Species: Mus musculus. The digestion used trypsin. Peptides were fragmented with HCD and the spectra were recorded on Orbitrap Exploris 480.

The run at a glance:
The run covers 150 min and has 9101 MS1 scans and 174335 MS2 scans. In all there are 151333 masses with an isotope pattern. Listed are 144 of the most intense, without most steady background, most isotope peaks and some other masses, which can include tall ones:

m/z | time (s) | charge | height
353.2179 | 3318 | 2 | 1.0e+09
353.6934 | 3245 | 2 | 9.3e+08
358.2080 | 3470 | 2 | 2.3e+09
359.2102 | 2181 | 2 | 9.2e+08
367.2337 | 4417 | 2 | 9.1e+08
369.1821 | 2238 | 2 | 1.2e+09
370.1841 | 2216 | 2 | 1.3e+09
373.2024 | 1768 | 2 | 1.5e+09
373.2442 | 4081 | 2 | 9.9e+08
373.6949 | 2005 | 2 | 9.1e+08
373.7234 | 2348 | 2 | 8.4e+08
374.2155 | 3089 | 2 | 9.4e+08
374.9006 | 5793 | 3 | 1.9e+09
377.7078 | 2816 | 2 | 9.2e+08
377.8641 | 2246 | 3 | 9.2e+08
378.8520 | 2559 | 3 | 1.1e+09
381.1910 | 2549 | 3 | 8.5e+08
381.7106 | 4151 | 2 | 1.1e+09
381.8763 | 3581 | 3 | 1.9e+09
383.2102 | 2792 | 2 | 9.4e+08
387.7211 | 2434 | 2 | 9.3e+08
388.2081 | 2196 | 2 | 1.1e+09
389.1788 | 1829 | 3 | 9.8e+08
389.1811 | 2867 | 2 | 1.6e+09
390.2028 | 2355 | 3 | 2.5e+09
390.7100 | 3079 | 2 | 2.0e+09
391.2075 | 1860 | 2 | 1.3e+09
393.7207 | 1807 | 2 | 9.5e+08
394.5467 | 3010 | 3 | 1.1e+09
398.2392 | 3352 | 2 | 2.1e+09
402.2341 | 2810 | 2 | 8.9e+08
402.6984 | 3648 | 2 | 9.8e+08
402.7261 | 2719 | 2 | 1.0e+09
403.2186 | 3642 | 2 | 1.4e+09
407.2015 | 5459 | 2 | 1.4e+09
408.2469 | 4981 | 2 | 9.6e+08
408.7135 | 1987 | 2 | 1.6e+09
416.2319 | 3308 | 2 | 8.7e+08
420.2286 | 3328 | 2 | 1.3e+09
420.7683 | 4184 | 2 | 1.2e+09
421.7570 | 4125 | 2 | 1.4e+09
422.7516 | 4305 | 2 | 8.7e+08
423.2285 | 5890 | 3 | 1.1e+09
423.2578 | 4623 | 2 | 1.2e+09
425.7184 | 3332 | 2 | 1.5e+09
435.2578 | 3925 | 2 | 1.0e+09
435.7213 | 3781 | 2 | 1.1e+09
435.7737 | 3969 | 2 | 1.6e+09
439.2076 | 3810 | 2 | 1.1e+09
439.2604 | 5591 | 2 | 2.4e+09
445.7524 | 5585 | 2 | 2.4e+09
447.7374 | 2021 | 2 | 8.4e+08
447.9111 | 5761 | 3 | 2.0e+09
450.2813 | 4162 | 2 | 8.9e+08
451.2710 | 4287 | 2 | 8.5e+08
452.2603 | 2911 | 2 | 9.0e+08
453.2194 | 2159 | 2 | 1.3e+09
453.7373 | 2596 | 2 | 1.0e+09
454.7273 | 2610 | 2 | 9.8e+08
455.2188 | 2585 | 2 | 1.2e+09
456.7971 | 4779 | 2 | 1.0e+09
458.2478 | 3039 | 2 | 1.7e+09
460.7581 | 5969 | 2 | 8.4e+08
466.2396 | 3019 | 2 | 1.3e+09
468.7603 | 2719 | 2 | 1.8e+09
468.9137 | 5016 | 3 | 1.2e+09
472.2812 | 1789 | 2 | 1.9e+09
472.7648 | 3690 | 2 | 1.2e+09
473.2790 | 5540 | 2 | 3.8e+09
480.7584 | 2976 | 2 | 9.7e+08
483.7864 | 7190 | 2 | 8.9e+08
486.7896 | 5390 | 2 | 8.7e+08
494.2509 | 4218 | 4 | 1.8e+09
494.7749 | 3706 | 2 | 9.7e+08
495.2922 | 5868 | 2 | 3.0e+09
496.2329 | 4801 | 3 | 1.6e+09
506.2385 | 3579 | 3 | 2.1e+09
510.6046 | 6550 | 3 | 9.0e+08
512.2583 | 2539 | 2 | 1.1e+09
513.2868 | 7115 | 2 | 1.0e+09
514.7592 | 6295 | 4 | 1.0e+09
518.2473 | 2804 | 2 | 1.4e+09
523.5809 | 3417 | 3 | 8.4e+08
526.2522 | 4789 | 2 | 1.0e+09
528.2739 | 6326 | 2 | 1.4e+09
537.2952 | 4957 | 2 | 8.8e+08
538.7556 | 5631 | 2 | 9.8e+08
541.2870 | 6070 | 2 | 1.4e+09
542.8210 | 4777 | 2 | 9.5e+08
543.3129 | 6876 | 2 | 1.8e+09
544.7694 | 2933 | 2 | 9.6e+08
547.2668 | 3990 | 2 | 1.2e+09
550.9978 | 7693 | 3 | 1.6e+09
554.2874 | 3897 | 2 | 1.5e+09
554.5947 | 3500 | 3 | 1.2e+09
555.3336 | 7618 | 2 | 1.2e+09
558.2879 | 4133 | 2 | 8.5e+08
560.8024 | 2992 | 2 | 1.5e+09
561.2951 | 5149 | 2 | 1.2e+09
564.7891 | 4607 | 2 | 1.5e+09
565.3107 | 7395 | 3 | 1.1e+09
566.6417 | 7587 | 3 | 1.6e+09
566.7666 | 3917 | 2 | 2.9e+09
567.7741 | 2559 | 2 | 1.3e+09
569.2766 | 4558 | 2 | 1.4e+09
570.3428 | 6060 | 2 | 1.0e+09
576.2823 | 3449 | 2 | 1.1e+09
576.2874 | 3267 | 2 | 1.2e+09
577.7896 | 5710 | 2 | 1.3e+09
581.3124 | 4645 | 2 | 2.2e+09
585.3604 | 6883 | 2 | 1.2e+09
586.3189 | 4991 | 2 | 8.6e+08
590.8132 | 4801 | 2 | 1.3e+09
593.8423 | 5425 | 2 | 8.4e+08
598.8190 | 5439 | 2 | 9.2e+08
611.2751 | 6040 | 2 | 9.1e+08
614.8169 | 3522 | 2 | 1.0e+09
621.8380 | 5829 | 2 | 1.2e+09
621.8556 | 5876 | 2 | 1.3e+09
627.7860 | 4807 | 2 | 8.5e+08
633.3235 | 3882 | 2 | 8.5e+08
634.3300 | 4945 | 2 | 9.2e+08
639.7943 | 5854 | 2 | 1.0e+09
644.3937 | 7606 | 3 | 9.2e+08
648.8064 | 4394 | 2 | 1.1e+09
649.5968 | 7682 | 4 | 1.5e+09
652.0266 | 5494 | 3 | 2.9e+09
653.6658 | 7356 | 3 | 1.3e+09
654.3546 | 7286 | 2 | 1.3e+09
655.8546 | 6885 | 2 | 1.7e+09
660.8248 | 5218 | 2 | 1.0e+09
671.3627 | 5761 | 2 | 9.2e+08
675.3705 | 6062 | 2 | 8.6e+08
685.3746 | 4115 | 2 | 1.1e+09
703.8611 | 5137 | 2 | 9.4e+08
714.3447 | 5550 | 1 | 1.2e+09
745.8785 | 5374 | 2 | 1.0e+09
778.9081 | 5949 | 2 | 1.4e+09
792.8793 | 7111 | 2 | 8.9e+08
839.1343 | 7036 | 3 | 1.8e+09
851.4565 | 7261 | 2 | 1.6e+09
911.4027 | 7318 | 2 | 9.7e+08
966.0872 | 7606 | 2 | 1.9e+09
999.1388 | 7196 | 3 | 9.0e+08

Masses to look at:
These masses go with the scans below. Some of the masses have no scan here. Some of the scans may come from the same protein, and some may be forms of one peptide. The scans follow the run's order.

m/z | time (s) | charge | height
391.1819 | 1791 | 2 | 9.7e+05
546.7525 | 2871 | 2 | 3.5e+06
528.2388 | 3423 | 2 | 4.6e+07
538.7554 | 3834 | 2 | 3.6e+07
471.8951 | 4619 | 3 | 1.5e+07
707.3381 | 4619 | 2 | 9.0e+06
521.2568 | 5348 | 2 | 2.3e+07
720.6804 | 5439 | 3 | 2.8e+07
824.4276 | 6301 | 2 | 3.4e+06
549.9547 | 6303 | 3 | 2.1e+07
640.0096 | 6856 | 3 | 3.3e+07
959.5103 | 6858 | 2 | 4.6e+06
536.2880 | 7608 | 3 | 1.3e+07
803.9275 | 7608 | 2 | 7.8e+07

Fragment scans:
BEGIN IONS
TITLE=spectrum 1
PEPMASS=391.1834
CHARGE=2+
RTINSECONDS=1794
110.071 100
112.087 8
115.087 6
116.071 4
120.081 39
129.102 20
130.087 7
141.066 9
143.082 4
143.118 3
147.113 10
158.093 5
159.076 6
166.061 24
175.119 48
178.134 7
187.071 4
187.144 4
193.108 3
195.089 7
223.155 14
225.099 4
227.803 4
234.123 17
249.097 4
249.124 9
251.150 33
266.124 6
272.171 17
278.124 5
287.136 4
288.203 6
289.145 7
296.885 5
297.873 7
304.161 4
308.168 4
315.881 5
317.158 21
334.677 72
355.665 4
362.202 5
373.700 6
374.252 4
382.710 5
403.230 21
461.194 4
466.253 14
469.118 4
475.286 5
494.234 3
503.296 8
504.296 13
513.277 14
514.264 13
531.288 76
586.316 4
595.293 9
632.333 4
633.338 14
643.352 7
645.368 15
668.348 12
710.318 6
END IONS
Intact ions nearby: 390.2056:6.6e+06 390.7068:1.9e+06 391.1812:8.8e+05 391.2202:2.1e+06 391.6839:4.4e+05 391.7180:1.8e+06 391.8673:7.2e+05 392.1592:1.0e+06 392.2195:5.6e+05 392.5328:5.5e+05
Fragment matches: y1 = 175.119; y2 = 272.171; y4 = 466.253; y5 = 595.293; y6 = 710.318; y6²⁺ = 355.665; b2 = 187.071; y1-NH3 = 158.093; y5-H2O²⁺ = 289.145; a2 = 159.076; H immonium = 110.071; R-NH3 immonium = 112.087
Candidate sequences:
#1 ADEGHPR, 95%

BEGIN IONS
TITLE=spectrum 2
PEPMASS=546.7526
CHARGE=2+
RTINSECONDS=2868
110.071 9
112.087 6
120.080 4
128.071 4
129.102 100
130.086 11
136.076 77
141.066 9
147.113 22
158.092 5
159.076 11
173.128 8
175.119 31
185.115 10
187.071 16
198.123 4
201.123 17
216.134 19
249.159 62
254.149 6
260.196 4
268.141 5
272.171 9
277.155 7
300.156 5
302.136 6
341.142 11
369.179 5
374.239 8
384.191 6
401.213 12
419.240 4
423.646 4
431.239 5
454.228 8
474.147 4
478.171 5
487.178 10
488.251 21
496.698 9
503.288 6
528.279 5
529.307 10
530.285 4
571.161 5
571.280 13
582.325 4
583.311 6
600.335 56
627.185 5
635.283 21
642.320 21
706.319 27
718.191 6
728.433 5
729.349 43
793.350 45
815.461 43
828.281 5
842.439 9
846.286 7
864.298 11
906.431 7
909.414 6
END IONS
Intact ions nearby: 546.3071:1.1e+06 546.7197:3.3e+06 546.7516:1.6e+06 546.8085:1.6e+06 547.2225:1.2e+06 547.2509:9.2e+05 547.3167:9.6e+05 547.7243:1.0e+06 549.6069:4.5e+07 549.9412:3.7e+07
Fragment matches: y1 = 175.119; y3 = 401.213; y4 = 488.251; y5 = 635.283; y6 = 706.319; y7 = 793.350; y8 = 906.431; b2 = 187.071; b3 = 300.156; y1-NH3 = 158.092; y3-NH3 = 384.191; y5-CH4SO = 571.280; y6-CH4SO = 642.320; y7-CH4SO = 729.349; y8-CH4SO = 842.439; b4-H2O = 369.179; a2 = 159.076; R-NH3 immonium = 112.087
Candidate sequences:
#1 ADLSAM[+15.9949]SPER, 99%
Likely co-fragmented peptide: YISKPENLK (2+, m/z 546.31): y1 = 147.113; y2 = 260.196; b2 = 277.155; y3 = 374.239; y5 = 600.335; y6 = 728.433; y7 = 815.461

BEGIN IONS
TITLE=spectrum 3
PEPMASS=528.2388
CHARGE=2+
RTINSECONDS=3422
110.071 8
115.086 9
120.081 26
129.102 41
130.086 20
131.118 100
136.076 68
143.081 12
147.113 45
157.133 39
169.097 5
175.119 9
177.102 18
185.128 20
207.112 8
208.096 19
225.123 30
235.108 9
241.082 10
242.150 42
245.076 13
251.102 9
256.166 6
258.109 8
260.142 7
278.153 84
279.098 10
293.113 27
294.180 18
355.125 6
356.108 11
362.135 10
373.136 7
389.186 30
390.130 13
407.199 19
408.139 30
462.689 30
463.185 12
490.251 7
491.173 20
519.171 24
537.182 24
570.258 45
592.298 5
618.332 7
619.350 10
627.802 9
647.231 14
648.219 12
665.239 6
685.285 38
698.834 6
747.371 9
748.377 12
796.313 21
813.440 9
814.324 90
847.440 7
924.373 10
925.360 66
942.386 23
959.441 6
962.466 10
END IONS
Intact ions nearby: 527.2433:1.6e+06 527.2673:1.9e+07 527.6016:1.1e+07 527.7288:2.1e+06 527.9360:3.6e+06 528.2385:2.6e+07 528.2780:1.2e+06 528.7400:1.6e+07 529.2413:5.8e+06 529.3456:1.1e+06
Fragment matches: y1 = 147.113; y2 = 278.153; y3 = 407.199; y4 = 570.258; y5 = 685.285; y6 = 814.324; y7 = 942.386; b2 = 242.150; y1-H2O = 129.102; y1-NH3 = 130.086; y2-H2O = 260.142; y3-H2O = 389.186; y6-H2O = 796.313; y7-H2O = 924.373; y7-NH3 = 925.360; y7-H2O²⁺ = 462.689; y7-NH3²⁺ = 463.185; b2-NH3 = 225.123; internal ED = 245.076; internal DY-CO = 251.102; internal QE = 258.109; internal DY = 279.098; internal YE = 293.113; internal QED-H2O = 355.125; internal QED = 373.136; internal EDY-H2O = 390.130; internal EDY = 408.139; internal EDYE = 537.182; Y immonium = 136.076
Candidate sequences:
#1 LQEDYEMK, 99%

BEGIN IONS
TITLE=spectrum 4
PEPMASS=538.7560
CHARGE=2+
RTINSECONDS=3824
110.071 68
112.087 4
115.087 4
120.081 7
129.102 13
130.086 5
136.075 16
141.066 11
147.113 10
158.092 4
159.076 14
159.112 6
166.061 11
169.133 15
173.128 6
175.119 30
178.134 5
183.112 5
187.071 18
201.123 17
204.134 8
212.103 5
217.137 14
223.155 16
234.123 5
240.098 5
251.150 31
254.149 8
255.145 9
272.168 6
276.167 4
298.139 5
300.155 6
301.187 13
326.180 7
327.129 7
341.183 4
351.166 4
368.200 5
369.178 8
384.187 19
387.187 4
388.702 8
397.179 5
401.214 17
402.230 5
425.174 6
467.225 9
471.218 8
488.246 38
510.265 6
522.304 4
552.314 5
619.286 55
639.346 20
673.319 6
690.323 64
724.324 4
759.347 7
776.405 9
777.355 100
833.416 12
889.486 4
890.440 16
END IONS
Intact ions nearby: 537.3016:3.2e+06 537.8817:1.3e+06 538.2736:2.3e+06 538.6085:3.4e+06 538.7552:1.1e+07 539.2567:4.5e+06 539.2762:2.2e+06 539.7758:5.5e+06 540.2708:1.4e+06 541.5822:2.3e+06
Compared with scan 2, this peptide measures about 15.99 Da lighter. Shared peaks include that scan's b2, b3, y1, y3 and y4. Moved by the same mass: that scan's y5 to 619.286, y6 to 690.323, y7 to 777.355, y8 to 890.440.
Fragment matches: y1 = 175.119; y3 = 401.214; y4 = 488.246; y5 = 619.286; y6 = 690.323; y7 = 777.355; y8 = 890.440; b2 = 187.071; b3 = 300.155; b4 = 387.187; y1-NH3 = 158.092; y3-NH3 = 384.187; y4-NH3 = 471.218; y7-H2O = 759.347; b4-H2O = 369.178; a2 = 159.076; internal LS-CO = 173.128; internal LS-H2O = 183.112; internal LS = 201.123; R-NH3 immonium = 112.087
Candidate sequences:
#1 ADLSAMSPER, 99%
Likely co-fragmented peptide: IHQESELHSYLTR (3+, m/z 538.27): b2 = 251.150; y2 = 276.167; y4 = 552.314; y5 = 639.346; b6 = 724.324; y6 = 776.405; y7 = 889.486

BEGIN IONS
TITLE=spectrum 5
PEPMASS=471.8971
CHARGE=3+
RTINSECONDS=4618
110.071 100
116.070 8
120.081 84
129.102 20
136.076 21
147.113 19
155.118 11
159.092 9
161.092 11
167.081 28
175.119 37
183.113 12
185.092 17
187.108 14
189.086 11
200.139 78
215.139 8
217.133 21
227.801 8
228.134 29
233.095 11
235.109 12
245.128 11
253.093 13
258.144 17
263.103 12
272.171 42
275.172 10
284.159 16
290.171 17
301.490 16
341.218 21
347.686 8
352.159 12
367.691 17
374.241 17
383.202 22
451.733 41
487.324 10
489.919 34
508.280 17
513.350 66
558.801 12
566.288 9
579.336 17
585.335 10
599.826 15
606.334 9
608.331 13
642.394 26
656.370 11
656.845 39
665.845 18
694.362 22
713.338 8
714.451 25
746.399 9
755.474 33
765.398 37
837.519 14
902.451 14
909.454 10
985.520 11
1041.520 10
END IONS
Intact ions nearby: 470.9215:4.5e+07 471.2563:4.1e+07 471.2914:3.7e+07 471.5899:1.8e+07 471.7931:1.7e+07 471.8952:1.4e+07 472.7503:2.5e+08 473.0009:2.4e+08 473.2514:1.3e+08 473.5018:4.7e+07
Fragment matches: y1 = 147.113; y6 = 746.399; y7 = 909.454; y1-H2O = 129.102; y2-H2O = 258.144; a2 = 233.095; F immonium = 120.081; Y immonium = 136.076
Candidate sequences:
#1 EMPFYINKDEK, 65%
#2 GAEYFC[+57.0215]AQVLQK, 5%

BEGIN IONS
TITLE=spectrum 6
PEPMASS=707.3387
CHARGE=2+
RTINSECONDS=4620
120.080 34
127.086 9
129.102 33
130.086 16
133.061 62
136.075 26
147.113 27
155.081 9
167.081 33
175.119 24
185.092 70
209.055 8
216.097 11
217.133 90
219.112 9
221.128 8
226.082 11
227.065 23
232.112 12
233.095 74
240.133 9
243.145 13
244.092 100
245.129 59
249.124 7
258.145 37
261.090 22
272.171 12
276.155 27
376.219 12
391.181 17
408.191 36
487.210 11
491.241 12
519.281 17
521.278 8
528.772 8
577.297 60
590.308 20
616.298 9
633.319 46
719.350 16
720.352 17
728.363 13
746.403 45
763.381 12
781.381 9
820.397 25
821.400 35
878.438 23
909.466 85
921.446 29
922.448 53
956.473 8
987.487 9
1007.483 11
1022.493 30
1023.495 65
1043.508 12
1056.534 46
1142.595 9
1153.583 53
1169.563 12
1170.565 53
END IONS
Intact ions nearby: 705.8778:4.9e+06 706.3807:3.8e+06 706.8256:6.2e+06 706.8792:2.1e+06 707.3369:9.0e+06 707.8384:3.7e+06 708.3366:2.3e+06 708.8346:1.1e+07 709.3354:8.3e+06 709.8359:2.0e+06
Fragment matches: y1 = 147.113; y2 = 276.155; y3 = 391.181; y4 = 519.281; y5 = 633.319; y6 = 746.403; y7 = 909.466; y8 = 1056.534; y8²⁺ = 528.772; y9 = 1153.583; y9²⁺ = 577.297; b2 = 261.090; b8 = 1023.495; y1-H2O = 129.102; y1-NH3 = 130.086; y2-H2O = 258.145; y5-NH3 = 616.298; a2 = 233.095; internal PF-CO = 217.133; internal NK = 243.145; internal PF = 245.129; internal PFY = 408.191; internal NKDE = 487.210; internal PFYI = 521.278; F immonium = 120.080; Y immonium = 136.075
Candidate sequences:
#1 EMPFYINKDEK, 99%

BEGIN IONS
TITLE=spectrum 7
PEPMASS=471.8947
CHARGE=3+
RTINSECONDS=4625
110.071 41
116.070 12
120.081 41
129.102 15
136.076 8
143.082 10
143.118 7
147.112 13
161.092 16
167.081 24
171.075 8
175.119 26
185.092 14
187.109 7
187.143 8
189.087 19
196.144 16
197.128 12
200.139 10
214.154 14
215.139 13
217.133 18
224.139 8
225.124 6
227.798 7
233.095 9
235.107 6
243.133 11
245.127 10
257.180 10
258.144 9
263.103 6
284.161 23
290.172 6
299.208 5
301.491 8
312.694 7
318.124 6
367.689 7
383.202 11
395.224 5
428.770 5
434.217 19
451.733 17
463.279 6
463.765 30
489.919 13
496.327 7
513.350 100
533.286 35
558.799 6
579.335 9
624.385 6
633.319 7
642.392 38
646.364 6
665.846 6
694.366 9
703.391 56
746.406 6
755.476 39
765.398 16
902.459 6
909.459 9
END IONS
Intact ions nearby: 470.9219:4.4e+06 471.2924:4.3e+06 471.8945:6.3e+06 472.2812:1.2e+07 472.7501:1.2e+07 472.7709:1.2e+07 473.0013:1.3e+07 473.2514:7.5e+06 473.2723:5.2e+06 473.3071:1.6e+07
Same neutral mass as scan 6, at another charge and at about the same time. Recurring here: scan 6's y1, y5, y6 and y7.
Fragment matches: y1 = 147.112; y5 = 633.319; y6 = 746.406; y7 = 909.459; y1-H2O = 129.102; y2-H2O = 258.144; a2 = 233.095; F immonium = 120.081; Y immonium = 136.076
Candidate sequences:
#1 EMPFYINKDEK, 90%

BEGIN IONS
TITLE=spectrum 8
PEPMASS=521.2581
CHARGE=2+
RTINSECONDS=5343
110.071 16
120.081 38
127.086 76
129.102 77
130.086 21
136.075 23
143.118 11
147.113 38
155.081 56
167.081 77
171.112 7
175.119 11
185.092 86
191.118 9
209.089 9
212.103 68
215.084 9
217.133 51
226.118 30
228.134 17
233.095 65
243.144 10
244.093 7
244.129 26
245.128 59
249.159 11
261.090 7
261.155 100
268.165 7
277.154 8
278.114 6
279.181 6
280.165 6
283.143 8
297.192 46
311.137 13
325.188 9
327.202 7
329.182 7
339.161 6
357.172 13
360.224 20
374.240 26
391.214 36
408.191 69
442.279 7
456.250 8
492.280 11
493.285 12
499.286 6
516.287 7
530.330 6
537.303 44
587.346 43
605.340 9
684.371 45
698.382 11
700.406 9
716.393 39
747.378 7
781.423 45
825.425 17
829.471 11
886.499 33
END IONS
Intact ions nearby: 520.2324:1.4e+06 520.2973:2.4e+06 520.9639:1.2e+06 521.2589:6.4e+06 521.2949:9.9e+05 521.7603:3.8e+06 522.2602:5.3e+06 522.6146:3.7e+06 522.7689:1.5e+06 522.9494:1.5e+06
Compared with scan 7, the neutral mass is about 372.16 Da lighter. The peaks in common include that scan's y1. Shifted by that mass: that scan's y5 to 261.155 (y2 here), y6 to 374.240 (y3 here), y7 to 537.303 (y4 here).
Fragment matches: y1 = 147.113; y2 = 261.155; y3 = 374.240; y4 = 537.303; y5 = 684.371; y6 = 781.423; y6²⁺ = 391.214; b2 = 261.090; y1-H2O = 129.102; y1-NH3 = 130.086; y2-H2O = 243.144; y2-NH3 = 244.129; a2 = 233.095; internal PFY = 408.191; F immonium = 120.081; Y immonium = 136.075
Candidate sequences:
#1 EMPFYINK, 99%

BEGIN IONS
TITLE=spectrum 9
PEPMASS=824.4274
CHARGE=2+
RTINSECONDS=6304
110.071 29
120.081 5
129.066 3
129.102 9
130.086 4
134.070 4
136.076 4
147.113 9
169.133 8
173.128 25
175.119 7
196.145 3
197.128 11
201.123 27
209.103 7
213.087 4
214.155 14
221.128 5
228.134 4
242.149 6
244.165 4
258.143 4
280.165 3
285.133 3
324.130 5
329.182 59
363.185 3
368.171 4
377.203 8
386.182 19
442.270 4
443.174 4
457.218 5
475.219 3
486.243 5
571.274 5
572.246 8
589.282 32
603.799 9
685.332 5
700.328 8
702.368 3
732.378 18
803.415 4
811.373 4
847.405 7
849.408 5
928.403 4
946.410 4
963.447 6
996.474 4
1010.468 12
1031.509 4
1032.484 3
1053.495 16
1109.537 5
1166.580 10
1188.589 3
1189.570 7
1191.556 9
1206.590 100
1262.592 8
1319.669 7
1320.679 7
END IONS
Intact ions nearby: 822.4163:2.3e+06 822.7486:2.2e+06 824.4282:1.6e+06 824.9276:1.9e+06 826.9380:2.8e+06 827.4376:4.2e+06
Fragment matches: y1 = 175.119; y4 = 486.243; y6 = 732.378; y7 = 847.405; y8 = 1010.468; y9 = 1109.537; y10 = 1206.590; y10²⁺ = 603.799; y11 = 1319.669; b2 = 201.123; b3 = 329.182; b4 = 442.270; y10-H2O = 1188.589; y10-NH3 = 1189.570; a2 = 173.128; internal PV-CO = 169.133; internal PV = 197.128; internal QI-CO = 214.155; internal VQ = 228.134; internal QI = 242.149; internal PVYD = 475.219; H immonium = 110.071; F immonium = 120.081; Y immonium = 136.076; y11+i = 1320.679
Candidate sequences:
#1 TVQIPVYDFVSHSR, 99%
Likely co-fragmented peptide: ADPSLLGFSVNASSER (2+, m/z 825.41): y8 = 849.408; y9 = 996.474; y10 = 1053.495; y11 = 1166.580

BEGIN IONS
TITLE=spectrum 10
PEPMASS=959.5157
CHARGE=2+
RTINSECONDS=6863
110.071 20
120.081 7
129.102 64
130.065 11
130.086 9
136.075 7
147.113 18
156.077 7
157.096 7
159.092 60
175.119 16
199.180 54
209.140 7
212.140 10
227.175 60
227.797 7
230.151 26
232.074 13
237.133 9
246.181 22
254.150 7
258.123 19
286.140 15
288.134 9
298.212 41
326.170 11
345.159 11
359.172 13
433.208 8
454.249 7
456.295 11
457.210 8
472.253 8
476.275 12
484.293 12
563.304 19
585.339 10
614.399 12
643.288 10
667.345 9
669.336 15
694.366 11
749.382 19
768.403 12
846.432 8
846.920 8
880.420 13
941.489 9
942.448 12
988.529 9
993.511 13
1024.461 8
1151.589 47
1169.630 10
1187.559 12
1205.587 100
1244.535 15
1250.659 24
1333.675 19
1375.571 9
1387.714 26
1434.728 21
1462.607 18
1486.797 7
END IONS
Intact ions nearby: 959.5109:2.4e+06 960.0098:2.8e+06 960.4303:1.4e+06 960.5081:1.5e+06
Fragment matches: y1 = 147.113; y2 = 246.181; y4 = 476.275; y5 = 563.304; y6 = 749.382; y7 = 880.420; y8 = 993.511; y10 = 1205.587; y11 = 1333.675; y11²⁺ = 667.345; y12 = 1434.728; y14²⁺ = 846.432; b2 = 227.175; b3 = 298.212; b4 = 484.293; b5 = 585.339; b10 = 1169.630; y1-H2O = 129.102; y1-NH3 = 130.086; a2 = 199.180; a4 = 456.295; internal TK-H2O = 212.140; internal TK = 230.151; internal AW = 258.123; internal WT = 288.134; internal PDI = 326.170; internal AWT = 359.172; internal PDIM = 457.210; internal IAWT = 472.253; internal PDIMW = 643.288; W immonium = 159.092
Candidate sequences:
#1 LIAWTKPDIMWSTEVK, 90%

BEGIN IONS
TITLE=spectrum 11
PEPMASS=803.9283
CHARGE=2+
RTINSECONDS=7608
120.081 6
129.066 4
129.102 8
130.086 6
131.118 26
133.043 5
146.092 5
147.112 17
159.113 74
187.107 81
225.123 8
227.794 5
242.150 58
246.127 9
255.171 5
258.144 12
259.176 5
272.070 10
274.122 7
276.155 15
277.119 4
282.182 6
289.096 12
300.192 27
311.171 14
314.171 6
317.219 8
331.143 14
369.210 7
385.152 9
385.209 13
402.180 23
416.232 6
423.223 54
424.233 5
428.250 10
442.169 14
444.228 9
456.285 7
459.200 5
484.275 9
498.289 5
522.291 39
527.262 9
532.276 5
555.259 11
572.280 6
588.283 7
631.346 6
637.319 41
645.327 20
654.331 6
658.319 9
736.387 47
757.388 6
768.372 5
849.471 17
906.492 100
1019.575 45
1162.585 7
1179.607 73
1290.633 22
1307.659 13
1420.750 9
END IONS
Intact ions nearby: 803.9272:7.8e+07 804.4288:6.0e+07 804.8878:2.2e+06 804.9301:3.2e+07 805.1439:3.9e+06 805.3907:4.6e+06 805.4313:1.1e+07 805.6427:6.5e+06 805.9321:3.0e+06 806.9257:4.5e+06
Fragment matches: y1 = 147.112; y2 = 276.155; y3 = 423.223; y4 = 522.291; y5 = 637.319; y6 = 736.387; y7 = 849.471; y8 = 906.492; y9 = 1019.575; y10 = 1179.607; y11 = 1307.659; y11²⁺ = 654.331; y12 = 1420.750; b2 = 187.107; b3 = 300.192; b4 = 428.250; b5 = 588.283; y1-H2O = 129.102; y1-NH3 = 130.086; y2-H2O = 258.144; y7-H2O²⁺ = 416.232; y10-NH3 = 1162.585; y11-NH3 = 1290.633; y11-H2O²⁺ = 645.327; b3-H2O = 282.182; a2 = 159.113; internal LQ = 242.150; internal C[+57.0215]L-CO = 246.127; internal C[+57.0215]L = 274.122; internal FE = 277.119; internal QC[+57.0215] = 289.096; internal VDV = 314.171; internal C[+57.0215]LG = 331.143; internal GIVD = 385.209; internal LQC[+57.0215] = 402.180; internal C[+57.0215]LGI = 444.228; internal QC[+57.0215]LG = 459.200; F immonium = 120.081; C(cam) immonium = 133.043
Candidate sequences:
#1 SVLQC[+57.0215]LGIVDVFEK, 99%

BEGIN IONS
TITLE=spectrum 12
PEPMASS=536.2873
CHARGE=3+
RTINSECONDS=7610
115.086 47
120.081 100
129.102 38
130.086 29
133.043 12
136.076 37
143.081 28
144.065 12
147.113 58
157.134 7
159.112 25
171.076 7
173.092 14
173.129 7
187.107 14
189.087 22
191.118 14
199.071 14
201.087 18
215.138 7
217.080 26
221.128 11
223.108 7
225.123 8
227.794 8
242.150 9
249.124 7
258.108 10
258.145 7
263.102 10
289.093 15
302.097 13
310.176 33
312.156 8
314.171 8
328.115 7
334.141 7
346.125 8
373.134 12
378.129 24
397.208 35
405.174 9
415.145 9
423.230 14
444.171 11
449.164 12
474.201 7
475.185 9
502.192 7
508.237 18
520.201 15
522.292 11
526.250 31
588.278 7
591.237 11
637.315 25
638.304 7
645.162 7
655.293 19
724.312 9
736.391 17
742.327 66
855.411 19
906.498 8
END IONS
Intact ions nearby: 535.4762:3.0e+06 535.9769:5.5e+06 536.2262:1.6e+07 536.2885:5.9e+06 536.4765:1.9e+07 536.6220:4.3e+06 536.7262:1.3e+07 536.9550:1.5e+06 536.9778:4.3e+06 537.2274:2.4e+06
The same neutral mass as scan 11, in a different charge state and at about the same time. The peaks in common include scan 11's b2, b5, y1, y3, y4, y5, y6 and y8.
Fragment matches: y1 = 147.113; y3 = 423.230; y4 = 522.292; y5 = 637.315; y6 = 736.391; y8 = 906.498; b2 = 187.107; b5 = 588.278; y1-H2O = 129.102; y1-NH3 = 130.086; y2-H2O = 258.145; a2 = 159.112; internal VDV = 314.171; F immonium = 120.081; C(cam) immonium = 133.043
Candidate sequences:
#1 SVLQC[+57.0215]LGIVDVFEK, 99%

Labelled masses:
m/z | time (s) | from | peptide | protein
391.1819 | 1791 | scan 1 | ADEGHPR | Ctr9
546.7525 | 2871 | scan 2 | ADLSAM[+15.9949]SPER | Serpinb9b
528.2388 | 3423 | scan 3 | LQEDYEMK | Serpinb9b
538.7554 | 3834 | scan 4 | ADLSAMSPER | Serpinb9b
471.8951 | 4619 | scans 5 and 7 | EMPFYINKDEK | Serpinb9b
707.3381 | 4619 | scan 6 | EMPFYINKDEK | Serpinb9b
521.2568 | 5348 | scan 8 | EMPFYINK | Serpinb9b
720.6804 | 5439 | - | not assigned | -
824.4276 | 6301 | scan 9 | TVQIPVYDFVSHSR | Uck2
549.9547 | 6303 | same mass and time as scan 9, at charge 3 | TVQIPVYDFVSHSR | Uck2
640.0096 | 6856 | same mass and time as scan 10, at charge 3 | LIAWTKPDIMWSTEVK | Serpinb9b
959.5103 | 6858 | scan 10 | LIAWTKPDIMWSTEVK | Serpinb9b
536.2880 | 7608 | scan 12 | SVLQC[+57.0215]LGIVDVFEK | Serpinb9b
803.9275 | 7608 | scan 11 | SVLQC[+57.0215]LGIVDVFEK | Serpinb9b

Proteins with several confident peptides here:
- Scans 2, 3, 4, 6, 7, 8, 10, 11 and 12: 6 peptides of R86 (Serpinb9b, Q9DAV6). These scans cover residues 182-192, 251-266, 274-295 and 298-307 of its 377 residues. Scan 5 may belong here too.